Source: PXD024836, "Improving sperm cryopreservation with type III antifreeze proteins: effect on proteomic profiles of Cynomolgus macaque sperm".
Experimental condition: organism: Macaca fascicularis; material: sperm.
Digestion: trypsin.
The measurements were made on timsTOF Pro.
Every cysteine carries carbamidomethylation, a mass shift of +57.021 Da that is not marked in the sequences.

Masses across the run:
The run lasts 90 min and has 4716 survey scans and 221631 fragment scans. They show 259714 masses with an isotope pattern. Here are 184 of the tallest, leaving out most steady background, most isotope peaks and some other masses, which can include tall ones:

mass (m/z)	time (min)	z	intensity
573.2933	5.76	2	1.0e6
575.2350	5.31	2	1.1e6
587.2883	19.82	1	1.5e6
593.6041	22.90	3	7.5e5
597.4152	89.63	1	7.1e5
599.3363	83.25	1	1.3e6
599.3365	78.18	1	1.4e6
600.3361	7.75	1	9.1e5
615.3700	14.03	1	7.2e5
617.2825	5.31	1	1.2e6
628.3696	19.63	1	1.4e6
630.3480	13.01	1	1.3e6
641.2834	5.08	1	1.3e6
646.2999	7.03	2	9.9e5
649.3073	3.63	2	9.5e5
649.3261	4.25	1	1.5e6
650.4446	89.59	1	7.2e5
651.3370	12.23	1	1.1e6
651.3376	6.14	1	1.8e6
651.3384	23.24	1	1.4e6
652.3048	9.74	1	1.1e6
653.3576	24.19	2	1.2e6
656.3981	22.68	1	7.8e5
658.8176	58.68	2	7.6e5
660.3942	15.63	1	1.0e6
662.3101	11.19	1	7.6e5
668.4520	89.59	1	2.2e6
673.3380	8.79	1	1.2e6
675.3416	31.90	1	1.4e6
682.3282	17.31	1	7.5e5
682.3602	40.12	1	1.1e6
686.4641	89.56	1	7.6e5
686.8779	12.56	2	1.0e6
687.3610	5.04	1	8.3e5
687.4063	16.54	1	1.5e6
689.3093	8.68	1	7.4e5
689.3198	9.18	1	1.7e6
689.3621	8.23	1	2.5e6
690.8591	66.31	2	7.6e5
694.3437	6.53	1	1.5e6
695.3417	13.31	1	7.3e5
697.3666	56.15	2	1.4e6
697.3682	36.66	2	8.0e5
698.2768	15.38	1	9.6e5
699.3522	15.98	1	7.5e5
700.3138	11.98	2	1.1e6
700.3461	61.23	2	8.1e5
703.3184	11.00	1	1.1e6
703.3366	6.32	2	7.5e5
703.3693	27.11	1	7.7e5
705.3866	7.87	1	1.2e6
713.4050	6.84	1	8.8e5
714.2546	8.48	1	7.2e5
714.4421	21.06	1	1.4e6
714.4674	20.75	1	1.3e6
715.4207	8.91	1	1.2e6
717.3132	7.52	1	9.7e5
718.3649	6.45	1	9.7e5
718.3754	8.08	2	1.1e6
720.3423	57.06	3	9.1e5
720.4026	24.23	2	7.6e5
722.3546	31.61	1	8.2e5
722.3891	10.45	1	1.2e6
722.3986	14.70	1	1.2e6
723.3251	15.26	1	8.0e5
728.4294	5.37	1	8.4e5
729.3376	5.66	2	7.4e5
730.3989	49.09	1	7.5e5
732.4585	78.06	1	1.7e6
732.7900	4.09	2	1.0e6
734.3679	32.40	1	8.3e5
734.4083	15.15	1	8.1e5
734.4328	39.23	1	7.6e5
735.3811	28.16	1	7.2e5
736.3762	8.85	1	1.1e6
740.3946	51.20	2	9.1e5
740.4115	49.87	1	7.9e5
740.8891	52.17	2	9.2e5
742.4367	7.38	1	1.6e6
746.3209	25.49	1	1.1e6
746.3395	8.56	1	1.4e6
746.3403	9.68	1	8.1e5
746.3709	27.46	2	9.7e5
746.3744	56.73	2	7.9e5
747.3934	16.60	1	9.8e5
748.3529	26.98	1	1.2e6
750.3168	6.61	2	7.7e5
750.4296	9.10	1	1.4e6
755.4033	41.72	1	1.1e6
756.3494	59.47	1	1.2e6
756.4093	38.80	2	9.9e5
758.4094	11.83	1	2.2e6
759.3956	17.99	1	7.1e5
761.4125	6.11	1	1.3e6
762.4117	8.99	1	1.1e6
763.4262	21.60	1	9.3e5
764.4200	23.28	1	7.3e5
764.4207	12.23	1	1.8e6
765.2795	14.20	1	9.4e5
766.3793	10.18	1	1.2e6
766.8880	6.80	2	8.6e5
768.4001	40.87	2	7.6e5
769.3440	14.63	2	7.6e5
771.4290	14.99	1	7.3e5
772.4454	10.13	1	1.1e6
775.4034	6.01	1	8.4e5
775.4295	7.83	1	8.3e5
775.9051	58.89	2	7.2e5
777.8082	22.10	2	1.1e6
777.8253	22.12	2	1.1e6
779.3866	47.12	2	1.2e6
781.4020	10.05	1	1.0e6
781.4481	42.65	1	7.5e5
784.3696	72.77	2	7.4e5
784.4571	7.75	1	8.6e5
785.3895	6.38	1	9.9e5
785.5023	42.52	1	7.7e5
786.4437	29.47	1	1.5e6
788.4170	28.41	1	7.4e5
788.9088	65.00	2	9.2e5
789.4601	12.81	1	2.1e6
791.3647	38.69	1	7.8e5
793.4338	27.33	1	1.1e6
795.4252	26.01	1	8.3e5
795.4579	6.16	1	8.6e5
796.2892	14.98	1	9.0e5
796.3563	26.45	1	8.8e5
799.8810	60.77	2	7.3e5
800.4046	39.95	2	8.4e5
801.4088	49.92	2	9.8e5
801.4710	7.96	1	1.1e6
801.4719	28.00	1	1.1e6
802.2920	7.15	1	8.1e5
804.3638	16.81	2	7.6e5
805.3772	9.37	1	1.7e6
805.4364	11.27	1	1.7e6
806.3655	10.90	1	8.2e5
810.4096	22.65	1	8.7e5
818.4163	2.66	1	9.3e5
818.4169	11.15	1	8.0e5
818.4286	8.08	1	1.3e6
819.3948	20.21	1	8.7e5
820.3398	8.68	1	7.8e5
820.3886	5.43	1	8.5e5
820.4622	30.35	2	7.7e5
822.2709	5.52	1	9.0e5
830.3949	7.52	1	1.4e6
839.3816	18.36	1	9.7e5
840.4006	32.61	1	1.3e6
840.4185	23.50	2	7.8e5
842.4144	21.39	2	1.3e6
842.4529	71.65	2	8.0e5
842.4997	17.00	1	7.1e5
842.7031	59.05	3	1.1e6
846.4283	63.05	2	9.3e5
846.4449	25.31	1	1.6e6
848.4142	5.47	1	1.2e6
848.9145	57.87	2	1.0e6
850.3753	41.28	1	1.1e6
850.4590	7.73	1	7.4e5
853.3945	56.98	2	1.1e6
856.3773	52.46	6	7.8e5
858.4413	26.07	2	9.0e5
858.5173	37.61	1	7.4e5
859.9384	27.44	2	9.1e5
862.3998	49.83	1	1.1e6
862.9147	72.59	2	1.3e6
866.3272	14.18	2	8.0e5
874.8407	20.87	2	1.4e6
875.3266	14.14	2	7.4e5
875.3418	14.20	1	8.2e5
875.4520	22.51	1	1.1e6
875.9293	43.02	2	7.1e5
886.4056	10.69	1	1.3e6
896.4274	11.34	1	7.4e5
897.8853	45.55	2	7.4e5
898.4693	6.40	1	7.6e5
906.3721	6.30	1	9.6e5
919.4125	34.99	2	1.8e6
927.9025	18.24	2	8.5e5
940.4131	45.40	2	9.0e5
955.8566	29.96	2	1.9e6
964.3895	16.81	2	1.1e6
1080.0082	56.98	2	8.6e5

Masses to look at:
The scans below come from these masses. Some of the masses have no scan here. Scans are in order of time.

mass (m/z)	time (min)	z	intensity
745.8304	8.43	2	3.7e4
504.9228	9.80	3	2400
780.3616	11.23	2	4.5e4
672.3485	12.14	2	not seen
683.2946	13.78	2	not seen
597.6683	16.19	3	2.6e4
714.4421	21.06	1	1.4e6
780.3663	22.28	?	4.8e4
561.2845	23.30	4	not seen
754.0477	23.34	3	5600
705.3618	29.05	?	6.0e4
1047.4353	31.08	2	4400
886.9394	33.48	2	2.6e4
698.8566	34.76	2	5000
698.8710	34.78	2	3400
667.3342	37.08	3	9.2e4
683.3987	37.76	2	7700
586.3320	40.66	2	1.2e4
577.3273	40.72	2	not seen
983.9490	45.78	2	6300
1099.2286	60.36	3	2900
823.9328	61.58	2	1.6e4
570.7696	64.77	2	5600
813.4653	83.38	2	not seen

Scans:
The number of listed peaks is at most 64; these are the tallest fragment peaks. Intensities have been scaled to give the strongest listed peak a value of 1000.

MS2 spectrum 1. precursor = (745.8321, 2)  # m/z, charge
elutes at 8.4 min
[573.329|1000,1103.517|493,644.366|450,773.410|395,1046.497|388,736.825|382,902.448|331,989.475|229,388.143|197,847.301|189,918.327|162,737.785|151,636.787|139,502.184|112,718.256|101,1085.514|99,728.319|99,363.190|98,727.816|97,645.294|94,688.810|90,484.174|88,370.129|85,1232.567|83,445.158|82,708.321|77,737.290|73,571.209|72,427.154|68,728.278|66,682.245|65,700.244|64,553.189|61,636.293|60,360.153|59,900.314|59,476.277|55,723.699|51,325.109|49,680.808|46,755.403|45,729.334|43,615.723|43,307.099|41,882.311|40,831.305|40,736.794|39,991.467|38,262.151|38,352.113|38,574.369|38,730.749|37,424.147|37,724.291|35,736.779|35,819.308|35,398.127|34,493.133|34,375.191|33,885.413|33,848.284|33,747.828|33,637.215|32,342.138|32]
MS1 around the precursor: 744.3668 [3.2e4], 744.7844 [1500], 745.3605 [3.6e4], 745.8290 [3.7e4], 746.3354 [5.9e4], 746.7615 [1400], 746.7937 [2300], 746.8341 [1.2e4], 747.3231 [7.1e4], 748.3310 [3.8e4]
Matched peaks:
363.190  y3
476.277  y4
573.329  y5
644.366  y6
773.410  y7
902.448  y8
989.475  y9
1046.497  y10
1103.517  y11
1232.567  y12
645.294  y13++
688.810  y14++
388.143  b5
445.158  b6
502.184  b7
718.256  b9
847.301  b10
918.327  b11
755.403  y7-H2O
885.413  y8-NH3
1085.514  y11-H2O
636.293  y13-H2O++
636.787  y13-NH3++
708.321  y15-H2O++
370.129  b5-H2O
427.154  b6-H2O
484.174  b7-H2O
571.209  b8-H2O
700.244  b9-H2O
900.314  b11-H2O
819.308  a10
736.825  p-H2O++
Rank 1: GGSGEGGSEEAPLSTR 0.99

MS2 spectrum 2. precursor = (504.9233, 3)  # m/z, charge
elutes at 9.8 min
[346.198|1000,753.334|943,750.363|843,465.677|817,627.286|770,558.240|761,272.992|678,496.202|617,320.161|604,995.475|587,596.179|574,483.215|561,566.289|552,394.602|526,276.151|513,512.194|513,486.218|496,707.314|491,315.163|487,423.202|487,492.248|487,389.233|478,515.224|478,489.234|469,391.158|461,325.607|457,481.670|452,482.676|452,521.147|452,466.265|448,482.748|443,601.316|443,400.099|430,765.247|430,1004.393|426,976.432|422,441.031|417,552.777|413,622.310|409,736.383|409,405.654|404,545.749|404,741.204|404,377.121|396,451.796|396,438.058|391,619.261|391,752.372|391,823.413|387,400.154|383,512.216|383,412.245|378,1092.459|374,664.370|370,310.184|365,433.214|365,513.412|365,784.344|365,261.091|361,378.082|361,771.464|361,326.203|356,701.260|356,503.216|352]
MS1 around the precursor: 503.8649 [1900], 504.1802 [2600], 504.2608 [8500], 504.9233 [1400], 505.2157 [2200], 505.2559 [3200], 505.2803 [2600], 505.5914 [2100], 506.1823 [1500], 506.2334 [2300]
Matched peaks:
389.233  y3
750.363  y6
552.777  y9++
627.286  b11++
601.316  y5-H2O
Rank 1: ASLHKPEMETELK 0.90

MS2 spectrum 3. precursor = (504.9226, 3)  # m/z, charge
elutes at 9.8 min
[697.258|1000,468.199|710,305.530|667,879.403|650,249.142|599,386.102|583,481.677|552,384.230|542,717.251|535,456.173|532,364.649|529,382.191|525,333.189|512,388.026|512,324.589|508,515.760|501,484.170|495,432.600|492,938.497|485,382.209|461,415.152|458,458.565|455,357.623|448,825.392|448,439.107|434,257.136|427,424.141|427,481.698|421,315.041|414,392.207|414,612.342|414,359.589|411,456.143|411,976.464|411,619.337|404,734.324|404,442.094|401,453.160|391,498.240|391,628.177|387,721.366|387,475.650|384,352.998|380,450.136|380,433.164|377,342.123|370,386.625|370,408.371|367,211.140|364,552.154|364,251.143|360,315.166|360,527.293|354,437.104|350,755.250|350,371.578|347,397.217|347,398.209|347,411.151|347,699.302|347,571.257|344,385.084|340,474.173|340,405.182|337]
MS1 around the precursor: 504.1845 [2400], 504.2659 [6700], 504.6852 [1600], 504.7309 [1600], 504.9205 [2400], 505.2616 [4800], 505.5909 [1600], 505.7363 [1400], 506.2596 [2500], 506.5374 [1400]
Matched peaks:
619.337  y5
879.403  y7
976.464  y8
721.366  y12++
382.209  b7++
Rank 1: ASLHKPEMETELK 0.90

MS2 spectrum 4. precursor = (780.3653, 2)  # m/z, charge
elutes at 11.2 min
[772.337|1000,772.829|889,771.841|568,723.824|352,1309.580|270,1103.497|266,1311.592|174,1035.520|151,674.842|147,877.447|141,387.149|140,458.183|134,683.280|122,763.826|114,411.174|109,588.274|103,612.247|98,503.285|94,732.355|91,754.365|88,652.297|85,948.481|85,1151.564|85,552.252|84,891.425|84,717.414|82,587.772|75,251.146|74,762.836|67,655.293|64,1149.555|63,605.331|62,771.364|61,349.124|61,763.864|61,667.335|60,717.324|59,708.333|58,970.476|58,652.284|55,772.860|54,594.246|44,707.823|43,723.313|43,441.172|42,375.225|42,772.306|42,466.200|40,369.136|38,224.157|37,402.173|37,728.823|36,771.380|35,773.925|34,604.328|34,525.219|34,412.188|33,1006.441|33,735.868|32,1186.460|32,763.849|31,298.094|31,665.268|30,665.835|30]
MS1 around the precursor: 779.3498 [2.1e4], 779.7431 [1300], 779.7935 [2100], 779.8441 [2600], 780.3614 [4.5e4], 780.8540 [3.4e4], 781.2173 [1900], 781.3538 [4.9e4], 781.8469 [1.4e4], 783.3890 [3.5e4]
Matched peaks:
503.285  y4
604.328  y5
717.414  y6
877.447  y7
948.481  y8
1035.520  y9
1149.555  y10
1309.580  y11
655.293  y11++
723.824  y12++
251.146  b2
411.174  b3
525.219  b4
612.247  b5
683.280  b6
594.246  b5-H2O
665.268  b6-H2O
771.364  p-H2O++
771.841  p-NH3++
772.337  p-NH3++ 13C
Rank 1: LHCNSACLTNTIR 0.99

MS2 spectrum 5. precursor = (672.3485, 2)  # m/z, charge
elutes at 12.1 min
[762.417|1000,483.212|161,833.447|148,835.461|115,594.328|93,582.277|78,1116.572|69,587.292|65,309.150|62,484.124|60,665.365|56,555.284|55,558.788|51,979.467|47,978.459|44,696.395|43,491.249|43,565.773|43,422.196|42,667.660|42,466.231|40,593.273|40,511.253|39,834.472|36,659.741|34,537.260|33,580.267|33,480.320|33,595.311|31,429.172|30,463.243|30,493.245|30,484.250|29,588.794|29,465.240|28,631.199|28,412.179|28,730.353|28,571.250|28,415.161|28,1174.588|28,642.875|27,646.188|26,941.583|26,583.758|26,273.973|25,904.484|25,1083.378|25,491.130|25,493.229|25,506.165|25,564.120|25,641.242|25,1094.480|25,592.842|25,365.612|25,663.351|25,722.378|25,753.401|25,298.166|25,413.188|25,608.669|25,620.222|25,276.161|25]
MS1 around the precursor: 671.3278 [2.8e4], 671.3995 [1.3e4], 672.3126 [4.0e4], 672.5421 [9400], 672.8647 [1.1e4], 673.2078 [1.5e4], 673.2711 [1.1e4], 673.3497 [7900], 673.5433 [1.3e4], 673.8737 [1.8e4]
Matched peaks:
594.328  y6
665.365  y7
762.417  y8
833.447  y9
904.484  y10
1116.572  y12
558.788  y12++
587.292  y13++
511.253  b6
582.277  b7
422.196  b5-H2O
493.245  b6-H2O
663.351  p-H2O++
Rank 1: VAGPDAAPAPGPAPR 0.90

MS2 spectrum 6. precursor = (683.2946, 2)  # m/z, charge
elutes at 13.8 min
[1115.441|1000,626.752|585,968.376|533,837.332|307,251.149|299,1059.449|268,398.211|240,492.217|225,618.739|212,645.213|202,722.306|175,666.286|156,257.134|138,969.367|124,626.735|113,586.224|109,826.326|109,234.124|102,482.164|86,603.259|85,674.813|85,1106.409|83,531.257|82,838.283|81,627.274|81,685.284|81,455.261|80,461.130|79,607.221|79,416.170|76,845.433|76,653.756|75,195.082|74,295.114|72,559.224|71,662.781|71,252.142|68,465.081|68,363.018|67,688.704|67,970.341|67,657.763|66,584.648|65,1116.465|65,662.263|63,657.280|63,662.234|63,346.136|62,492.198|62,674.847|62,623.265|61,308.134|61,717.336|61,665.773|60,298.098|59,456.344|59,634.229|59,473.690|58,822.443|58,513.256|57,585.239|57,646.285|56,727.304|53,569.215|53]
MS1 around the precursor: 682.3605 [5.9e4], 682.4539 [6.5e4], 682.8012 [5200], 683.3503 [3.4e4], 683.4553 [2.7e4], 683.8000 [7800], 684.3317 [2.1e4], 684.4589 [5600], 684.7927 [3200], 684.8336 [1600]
Matched peaks:
492.217  y4
722.306  y6
837.332  y7
968.376  y8
1115.441  y9
626.752  y10++
251.149  b2
398.211  b3
1059.449  b9
603.259  y5-H2O
727.304  b6-H2O
416.170  int(HFM)
Rank 1: LHFMDTENACK 0.99

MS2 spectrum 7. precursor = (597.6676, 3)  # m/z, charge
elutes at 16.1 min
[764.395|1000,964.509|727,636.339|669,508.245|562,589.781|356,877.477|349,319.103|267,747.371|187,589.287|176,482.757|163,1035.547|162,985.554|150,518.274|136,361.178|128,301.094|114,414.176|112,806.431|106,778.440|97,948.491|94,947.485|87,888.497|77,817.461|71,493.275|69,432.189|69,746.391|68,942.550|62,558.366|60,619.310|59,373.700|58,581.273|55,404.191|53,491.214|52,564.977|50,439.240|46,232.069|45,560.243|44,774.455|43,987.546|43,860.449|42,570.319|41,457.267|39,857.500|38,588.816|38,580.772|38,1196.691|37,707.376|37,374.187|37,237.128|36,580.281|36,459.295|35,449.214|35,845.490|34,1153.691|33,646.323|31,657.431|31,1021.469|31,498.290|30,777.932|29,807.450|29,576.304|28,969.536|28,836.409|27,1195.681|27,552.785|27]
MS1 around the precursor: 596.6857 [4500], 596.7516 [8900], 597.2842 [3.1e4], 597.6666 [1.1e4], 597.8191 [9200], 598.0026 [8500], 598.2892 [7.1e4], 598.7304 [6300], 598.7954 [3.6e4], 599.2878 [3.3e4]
Matched peaks: nothing assigned
Rank 1: unidentified

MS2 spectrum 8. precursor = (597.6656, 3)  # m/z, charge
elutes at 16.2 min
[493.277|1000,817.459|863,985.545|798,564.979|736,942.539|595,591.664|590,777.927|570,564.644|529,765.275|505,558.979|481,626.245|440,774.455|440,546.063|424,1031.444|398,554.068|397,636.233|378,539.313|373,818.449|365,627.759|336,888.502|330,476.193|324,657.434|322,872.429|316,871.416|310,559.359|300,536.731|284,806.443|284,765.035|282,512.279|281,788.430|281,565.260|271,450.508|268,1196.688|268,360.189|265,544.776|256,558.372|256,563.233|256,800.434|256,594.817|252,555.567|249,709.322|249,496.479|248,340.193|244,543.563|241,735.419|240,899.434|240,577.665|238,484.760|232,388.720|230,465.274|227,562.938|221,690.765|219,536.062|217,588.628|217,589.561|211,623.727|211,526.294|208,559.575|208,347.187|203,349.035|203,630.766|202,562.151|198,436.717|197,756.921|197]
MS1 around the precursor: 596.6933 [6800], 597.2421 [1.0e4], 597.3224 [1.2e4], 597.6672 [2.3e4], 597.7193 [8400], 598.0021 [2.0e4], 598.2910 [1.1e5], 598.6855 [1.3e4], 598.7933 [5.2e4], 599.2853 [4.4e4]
Matched peaks:
558.372  y4
657.434  y5
817.459  y6
888.502  y7
985.545  y8
493.277  y8++
777.927  y14++
564.644  y15+++
347.187  b7++
806.443  b8
800.434  y6-NH3
484.760  y8-NH3++
788.430  b8-H2O
591.664  p-H2O+++
564.979  y15+++ 13C
Rank 1: VHSSGKPIPACVVLK[Carbamyl]R 0.40

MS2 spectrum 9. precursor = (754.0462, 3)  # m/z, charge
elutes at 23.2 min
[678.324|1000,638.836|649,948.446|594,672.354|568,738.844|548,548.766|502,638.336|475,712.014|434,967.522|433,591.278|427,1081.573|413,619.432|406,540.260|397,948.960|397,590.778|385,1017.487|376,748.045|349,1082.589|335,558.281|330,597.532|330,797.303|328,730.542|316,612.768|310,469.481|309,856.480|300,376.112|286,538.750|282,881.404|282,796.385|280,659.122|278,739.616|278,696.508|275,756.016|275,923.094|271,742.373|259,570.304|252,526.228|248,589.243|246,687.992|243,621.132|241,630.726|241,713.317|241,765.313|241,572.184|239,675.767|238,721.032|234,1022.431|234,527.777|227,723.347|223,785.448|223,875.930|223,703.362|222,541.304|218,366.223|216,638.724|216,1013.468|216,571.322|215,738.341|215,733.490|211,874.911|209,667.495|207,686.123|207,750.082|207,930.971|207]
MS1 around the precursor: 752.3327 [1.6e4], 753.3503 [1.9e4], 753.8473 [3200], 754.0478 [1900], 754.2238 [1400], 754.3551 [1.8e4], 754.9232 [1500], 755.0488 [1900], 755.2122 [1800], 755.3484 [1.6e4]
Matched peaks:
571.322  y5
672.354  y6
785.448  y7
856.480  y8
1081.573  y10
541.304  y10++
638.336  y12++
874.911  y16++
948.446  y17++
678.324  y18+++
738.341  b13++
967.522  y9-NH3
748.045  p-H2O+++
638.836  y12++ 13C
Rank 1: KVHFDTQEHGPQAITGLEPR 0.90

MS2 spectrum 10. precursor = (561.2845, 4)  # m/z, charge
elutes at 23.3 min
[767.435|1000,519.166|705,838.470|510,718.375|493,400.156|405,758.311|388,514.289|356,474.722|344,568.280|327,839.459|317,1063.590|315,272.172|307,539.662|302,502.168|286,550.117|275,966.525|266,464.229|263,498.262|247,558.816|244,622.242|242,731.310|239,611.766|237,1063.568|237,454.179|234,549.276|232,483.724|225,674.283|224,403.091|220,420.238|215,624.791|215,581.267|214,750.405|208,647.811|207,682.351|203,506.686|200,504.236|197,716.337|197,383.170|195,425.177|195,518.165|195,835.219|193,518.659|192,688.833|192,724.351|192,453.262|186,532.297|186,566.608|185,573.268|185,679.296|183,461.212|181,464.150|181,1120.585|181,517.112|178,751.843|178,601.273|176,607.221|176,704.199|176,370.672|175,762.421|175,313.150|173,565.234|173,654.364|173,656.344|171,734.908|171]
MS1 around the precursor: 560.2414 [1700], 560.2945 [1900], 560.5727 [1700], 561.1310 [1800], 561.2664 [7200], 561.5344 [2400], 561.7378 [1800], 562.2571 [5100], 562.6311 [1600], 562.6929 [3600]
Matched peaks:
272.172  y2
514.289  y4
654.364  y6
767.435  y7
838.470  y8
966.525  y9
1063.590  y10
532.297  y10++
1120.585  y11
750.405  y7-NH3
581.267  b10-H2O++
400.156  int(HFD)
Rank 1: KVHFDTQEHGPQAIT[Dehydrated]GLEPR 0.35; alternatively KVHFDTQEHGPQAITGLE[Dehydrated]PR 0.05
Localization is not certain.

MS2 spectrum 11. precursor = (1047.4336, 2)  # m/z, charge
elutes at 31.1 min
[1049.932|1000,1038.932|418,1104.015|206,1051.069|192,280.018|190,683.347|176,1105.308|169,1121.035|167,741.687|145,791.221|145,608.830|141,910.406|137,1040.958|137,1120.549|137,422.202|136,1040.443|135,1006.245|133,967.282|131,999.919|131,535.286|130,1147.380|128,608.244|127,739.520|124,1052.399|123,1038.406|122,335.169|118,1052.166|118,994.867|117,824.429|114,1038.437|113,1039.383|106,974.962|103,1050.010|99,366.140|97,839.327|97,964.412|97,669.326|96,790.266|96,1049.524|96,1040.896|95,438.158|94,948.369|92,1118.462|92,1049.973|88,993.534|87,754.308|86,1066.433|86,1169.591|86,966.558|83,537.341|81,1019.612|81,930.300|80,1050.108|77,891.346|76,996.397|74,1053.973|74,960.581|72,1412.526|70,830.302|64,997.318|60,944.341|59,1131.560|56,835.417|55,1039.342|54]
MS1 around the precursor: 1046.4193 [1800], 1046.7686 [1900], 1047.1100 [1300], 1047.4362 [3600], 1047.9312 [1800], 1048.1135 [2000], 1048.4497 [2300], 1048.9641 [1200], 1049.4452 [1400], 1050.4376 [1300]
Matched peaks:
335.169  y3
422.202  y4
535.286  y5
790.266  b6
1412.526  b11
1038.437  p-H2O++
1038.932  p-NH3++
Rank 1: EEQCQDHQELDFISGMK 0.65

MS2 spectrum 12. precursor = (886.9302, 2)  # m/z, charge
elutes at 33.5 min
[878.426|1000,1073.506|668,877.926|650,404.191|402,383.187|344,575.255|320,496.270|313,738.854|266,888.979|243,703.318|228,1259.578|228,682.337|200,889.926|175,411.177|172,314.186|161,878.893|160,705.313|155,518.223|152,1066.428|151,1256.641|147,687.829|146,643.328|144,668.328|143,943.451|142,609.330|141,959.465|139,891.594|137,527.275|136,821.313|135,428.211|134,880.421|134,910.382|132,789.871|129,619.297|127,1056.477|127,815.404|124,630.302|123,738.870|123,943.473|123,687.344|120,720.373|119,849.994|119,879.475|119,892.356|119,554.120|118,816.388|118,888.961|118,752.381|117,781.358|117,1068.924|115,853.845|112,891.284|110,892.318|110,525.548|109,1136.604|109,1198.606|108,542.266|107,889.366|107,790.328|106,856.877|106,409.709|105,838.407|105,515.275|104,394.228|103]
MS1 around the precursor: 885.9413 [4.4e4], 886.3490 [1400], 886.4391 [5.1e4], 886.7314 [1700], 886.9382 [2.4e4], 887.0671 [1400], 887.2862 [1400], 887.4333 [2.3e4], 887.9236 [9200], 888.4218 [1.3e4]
Matched peaks:
404.191  y3
575.255  y5
703.318  y6
959.465  y8
1073.506  y9
1259.578  y10
630.302  y10++
1198.606  b10
1056.477  y9-NH3
383.187  b4-H2O
496.270  b5-H2O
682.337  b6-H2O
527.275  b9-NH3++
877.926  p-H2O++
878.426  p-NH3++
542.266  int(IWNQ)
Rank 1: EGLTIWNQKQGNPCK 0.90

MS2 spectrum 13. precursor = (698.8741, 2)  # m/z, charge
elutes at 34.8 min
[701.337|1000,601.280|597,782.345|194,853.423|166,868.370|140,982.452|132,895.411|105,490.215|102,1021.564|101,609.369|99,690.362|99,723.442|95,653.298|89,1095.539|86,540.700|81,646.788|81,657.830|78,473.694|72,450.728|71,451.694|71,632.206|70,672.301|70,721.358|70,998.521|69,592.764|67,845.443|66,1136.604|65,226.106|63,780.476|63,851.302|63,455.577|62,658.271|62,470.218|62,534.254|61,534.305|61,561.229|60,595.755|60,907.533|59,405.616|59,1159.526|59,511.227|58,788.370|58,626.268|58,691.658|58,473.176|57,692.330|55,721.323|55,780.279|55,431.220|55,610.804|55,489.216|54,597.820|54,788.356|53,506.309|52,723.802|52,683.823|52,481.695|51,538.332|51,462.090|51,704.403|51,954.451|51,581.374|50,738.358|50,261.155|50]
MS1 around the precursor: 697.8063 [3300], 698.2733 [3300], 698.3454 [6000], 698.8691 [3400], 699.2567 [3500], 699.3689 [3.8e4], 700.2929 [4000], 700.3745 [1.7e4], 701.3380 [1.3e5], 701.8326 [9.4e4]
Matched peaks:
261.155  y2
998.521  y9
609.369  b5
907.533  b8
1136.604  b10
658.271  y6-NH3
581.374  a5
690.362  p-NH3++
Rank 1: IERPILGQNDNK 0.80

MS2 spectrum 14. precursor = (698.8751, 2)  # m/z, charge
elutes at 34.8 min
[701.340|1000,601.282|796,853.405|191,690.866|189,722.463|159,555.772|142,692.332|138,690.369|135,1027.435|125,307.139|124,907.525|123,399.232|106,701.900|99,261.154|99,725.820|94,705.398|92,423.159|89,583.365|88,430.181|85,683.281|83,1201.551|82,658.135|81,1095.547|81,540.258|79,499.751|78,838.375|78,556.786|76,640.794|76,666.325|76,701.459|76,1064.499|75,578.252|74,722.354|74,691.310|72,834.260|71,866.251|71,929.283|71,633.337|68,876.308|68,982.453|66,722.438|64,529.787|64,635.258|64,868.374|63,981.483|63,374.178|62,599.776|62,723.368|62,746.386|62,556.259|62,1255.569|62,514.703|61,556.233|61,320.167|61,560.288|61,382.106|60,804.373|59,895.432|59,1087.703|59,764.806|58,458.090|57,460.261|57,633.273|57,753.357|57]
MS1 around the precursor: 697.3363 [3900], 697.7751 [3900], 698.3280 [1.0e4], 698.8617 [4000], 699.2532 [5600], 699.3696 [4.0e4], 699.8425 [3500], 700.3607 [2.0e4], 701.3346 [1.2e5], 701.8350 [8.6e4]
Matched peaks:
261.154  y2
399.232  b3
722.463  b6
907.525  b8
981.483  y9-NH3
633.337  y11-H2O++
560.288  b10-NH3++
690.369  p-NH3++
690.866  p-NH3++ 13C
Rank 1: IERPILGQNDNK 0.40

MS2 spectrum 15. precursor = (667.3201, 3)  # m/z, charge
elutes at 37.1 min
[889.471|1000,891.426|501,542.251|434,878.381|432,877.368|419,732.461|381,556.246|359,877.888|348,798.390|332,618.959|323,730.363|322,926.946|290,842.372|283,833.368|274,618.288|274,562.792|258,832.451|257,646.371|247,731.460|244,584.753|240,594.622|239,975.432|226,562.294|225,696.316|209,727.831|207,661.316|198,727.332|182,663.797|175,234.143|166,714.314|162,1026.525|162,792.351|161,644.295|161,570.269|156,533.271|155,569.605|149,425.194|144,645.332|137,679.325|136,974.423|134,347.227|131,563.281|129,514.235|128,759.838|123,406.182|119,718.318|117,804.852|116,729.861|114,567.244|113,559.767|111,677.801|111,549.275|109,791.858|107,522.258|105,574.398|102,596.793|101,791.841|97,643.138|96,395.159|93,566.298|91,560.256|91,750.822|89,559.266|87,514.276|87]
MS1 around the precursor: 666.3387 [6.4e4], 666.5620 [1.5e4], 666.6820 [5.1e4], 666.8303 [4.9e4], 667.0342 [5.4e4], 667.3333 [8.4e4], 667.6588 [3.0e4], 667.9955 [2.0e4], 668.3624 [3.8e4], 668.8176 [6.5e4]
Matched peaks:
646.371  y6
832.451  y7
889.471  y8
1026.525  y9
562.294  y10++
729.861  y13++
798.390  y14++
891.426  y16++
594.622  y16+++
926.946  y17++
714.314  b7
877.368  b8
974.423  b9
556.246  b10++
584.753  b11++
677.801  b12++
727.332  b13++
791.858  b14++
842.372  b15++
877.888  b16++
696.316  b7-H2O
718.318  b13-H2O++
833.368  b15-H2O++
661.316  p-H2O+++
562.792  y10++ 13C
727.831  b13++ 13C
Rank 1: FAGEHTAYPHGWVETAVK 0.99

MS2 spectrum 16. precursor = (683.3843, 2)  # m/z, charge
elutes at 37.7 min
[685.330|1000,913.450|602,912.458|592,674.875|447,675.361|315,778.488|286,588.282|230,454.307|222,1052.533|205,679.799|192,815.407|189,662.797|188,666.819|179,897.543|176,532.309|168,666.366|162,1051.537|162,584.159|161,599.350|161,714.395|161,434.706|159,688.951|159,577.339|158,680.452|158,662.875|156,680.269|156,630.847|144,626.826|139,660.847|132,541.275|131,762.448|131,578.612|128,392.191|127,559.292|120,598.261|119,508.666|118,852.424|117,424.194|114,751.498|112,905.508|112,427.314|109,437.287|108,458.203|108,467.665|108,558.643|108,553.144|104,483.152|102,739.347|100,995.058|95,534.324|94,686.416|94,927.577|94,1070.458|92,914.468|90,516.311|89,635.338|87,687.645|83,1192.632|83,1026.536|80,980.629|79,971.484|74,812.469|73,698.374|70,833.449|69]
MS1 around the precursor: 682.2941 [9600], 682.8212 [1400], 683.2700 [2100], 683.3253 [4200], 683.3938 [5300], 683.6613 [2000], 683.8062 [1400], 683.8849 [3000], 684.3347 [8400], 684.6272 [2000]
Matched peaks:
588.282  y4
815.407  y6
912.458  y7
454.307  b4
778.488  b7
424.194  y3-NH3
1051.537  y8-NH3
437.287  b4-NH3
674.875  p-NH3++
1052.533  y8-NH3 13C
Rank 1: ALLRPNLFHER 0.55

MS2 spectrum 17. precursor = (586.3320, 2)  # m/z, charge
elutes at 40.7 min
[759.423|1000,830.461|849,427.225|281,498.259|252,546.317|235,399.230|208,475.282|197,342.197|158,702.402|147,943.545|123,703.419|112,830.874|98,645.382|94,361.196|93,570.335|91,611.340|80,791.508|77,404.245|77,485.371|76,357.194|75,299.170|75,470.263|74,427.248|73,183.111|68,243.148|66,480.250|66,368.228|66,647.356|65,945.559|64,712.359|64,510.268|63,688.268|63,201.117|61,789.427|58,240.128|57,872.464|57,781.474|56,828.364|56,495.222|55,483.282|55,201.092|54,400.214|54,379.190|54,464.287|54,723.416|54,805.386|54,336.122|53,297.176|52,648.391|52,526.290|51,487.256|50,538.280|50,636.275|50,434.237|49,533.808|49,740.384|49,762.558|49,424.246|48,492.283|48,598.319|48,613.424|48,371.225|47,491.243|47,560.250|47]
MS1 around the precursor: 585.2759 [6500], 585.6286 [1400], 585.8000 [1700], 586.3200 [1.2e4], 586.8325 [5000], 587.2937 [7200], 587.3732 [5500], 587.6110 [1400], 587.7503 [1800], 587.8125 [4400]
Matched peaks:
404.245  y4
475.282  y5
546.317  y6
645.382  y7
702.402  y8
759.423  y9
830.461  y10
943.545  y11
342.197  b3
201.117  a2
299.170  int(LAGG)
Rank 1: DLLAGGVAAAVSK 0.99

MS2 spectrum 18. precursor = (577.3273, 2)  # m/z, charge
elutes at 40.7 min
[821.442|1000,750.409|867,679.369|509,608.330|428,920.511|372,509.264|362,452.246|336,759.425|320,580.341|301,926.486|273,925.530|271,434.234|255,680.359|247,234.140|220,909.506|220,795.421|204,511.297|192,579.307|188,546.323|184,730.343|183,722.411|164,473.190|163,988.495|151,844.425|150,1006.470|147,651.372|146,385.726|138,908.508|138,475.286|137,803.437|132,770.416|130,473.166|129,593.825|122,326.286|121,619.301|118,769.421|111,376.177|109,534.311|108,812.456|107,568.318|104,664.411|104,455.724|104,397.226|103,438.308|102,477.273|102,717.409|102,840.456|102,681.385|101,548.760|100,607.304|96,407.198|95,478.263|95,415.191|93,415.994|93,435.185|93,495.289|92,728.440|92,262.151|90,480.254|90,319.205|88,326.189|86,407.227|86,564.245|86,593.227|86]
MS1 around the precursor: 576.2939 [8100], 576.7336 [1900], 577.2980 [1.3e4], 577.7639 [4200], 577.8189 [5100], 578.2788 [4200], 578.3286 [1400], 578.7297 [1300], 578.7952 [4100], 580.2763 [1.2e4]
Compared with scan 17, this peptide measures about 18.01 Da lighter. The peaks in common include that scan's y5, y6 and y9.
Matched peaks:
234.140  y2
475.286  y5
546.323  y6
759.425  y9
452.246  b5
509.264  b6
608.330  b7
679.369  b8
750.409  b9
821.442  b10
920.511  b11
812.456  y10-H2O
407.227  y10-NH3++
925.530  y11-H2O
434.234  b5-H2O
803.437  b10-H2O
580.341  a7
651.372  a8
722.411  a9
568.318  p-H2O++
Rank 1: D[Dehydrated]LLAGGVAAAVSK 0.60

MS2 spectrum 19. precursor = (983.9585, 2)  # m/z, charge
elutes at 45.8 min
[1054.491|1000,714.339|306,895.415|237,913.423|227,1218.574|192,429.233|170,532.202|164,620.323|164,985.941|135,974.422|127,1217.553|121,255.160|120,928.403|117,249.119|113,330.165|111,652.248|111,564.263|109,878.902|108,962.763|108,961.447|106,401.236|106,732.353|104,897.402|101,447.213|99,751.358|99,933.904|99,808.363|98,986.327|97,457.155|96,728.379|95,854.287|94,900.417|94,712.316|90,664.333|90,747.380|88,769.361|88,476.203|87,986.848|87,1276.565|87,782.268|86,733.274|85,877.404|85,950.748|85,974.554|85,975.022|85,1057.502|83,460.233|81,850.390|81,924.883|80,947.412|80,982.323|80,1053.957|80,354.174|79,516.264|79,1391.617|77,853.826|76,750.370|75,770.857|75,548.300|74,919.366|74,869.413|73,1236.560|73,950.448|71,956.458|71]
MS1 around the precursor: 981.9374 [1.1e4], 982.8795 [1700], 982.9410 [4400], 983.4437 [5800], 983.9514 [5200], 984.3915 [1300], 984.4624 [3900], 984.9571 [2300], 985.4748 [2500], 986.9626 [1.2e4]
Matched peaks:
900.417  y8
1054.491  y10
1217.553  y11
1391.617  y13
330.165  b3
429.233  b4
750.370  b7
913.423  b8
460.233  y4-H2O
732.353  b7-H2O
895.415  b8-H2O
401.236  a4
Rank 1: TEVVFSSYPGFSTSETTK 0.90

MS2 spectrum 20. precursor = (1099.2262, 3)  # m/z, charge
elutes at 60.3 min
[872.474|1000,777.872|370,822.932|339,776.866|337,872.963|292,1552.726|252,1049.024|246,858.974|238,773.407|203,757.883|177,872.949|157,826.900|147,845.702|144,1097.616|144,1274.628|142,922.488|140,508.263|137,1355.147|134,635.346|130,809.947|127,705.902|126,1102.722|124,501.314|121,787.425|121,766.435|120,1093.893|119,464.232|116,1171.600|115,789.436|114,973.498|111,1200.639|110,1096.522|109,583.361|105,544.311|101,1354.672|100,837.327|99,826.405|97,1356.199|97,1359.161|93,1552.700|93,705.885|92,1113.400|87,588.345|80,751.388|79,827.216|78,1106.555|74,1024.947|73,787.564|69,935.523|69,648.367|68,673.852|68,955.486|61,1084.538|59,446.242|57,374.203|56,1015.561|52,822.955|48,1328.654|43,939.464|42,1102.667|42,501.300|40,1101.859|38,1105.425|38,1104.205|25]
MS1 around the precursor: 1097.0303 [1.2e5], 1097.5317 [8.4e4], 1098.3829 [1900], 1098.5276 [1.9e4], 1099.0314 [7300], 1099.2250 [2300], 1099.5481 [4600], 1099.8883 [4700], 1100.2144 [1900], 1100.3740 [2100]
Matched peaks:
501.314  y4
588.345  y5
955.486  y8
1084.538  y9
1552.726  y13
776.866  y13++
826.405  y14++
1015.561  b9
1200.639  b11
705.902  b13++
787.425  b14++
822.955  b15++
872.474  b16++
1354.672  b24++
544.311  int(PLYAV)
826.900  y14++ 13C
Rank 1: VQLLQHPAQGQPLYAVPENQEGFYSVLNR 0.90

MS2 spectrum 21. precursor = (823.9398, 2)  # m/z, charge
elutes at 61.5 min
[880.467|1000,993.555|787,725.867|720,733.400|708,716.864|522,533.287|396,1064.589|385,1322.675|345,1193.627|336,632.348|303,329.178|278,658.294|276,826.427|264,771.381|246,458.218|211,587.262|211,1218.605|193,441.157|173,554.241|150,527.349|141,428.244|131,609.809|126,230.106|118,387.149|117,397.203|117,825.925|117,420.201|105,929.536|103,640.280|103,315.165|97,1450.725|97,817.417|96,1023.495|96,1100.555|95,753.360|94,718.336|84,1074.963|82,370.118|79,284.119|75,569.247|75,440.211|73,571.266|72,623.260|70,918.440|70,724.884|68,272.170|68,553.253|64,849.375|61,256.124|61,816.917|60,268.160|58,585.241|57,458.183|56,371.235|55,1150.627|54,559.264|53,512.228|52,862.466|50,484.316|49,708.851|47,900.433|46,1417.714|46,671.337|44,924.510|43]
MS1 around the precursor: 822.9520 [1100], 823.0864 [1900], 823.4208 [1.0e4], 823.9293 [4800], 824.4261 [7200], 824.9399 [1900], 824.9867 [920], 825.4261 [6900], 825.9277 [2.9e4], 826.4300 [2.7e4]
Matched peaks:
527.349  y5
929.536  y9
284.119  b3
397.203  b4
718.336  b7
849.375  b8
256.124  a3
Rank 1: PGEITGYMATVPGLLK 0.35

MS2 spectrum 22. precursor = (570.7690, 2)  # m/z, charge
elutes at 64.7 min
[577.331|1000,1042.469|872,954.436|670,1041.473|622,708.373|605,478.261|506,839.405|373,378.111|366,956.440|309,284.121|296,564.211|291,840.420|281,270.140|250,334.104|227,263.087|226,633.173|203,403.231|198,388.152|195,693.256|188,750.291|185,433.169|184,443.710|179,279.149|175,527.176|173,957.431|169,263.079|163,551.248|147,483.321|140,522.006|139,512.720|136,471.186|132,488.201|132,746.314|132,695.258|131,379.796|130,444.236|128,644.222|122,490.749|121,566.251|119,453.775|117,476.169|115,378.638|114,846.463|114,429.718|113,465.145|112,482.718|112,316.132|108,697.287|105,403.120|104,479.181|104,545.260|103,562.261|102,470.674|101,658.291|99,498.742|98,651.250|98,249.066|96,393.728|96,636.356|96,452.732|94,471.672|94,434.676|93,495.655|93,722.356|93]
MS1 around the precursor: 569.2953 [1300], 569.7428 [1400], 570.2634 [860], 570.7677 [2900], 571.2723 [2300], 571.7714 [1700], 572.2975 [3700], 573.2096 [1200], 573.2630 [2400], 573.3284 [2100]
Matched peaks:
478.261  y4
577.331  y5
708.373  y6
839.405  y7
954.436  y8
1041.473  y9
433.169  b4
564.211  b5
512.720  y9-NH3++
284.121  b3-H2O
562.261  p-NH3++
334.104  int(SDM)
378.111  int(DMM)
465.145  int(SDMM)
Rank 1: VSDMMVSIMK 0.99

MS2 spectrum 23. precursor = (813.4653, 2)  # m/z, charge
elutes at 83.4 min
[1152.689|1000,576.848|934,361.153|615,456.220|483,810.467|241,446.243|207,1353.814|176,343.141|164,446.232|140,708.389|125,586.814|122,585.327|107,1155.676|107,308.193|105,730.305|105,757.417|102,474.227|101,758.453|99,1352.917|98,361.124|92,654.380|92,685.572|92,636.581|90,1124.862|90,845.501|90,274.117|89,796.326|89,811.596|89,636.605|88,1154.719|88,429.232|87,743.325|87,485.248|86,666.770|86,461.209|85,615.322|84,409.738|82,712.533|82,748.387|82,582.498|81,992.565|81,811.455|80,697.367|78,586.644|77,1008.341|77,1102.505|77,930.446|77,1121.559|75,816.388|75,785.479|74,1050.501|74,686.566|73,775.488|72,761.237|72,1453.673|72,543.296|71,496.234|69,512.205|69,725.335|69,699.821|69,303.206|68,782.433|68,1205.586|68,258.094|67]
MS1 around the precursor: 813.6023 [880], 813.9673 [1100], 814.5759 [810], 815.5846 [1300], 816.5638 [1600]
Matched peaks:
845.501  y7
1152.689  y10
576.848  y10++
274.117  b2
361.153  b3
474.227  b4
343.141  b3-H2O
456.220  b4-H2O
308.193  int(LPP)
Rank 1: ICSLPPIFEILPVK 0.90

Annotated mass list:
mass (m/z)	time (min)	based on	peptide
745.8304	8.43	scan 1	GGSGEGGSEEAPLSTR
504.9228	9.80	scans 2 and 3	ASLHKPEMETELK
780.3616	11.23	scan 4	LHCNSACLTNTIR
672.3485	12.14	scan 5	VAGPDAAPAPGPAPR
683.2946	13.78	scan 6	LHFMDTENACK
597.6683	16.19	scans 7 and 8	VHSSGKPIPACVVLK[Carbamyl]R (only a guess)
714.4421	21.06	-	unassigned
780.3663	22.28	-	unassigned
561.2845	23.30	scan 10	KVHFDTQEHGPQAIT[Dehydrated]GLEPR (only a guess)
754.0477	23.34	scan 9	KVHFDTQEHGPQAITGLEPR
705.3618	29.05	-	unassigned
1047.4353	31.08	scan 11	EEQCQDHQELDFISGMK (uncertain)
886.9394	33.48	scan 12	EGLTIWNQKQGNPCK
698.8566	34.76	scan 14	IERPILGQNDNK (only a guess)
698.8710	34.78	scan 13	IERPILGQNDNK (uncertain)
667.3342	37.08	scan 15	FAGEHTAYPHGWVETAVK
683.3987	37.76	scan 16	ALLRPNLFHER (uncertain)
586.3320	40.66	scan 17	DLLAGGVAAAVSK
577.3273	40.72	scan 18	D[Dehydrated]LLAGGVAAAVSK (uncertain)
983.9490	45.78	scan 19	TEVVFSSYPGFSTSETTK
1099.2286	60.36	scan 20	VQLLQHPAQGQPLYAVPENQEGFYSVLNR
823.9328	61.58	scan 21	PGEITGYMATVPGLLK (only a guess)
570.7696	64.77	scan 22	VSDMMVSIMK
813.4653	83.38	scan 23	ICSLPPIFEILPVK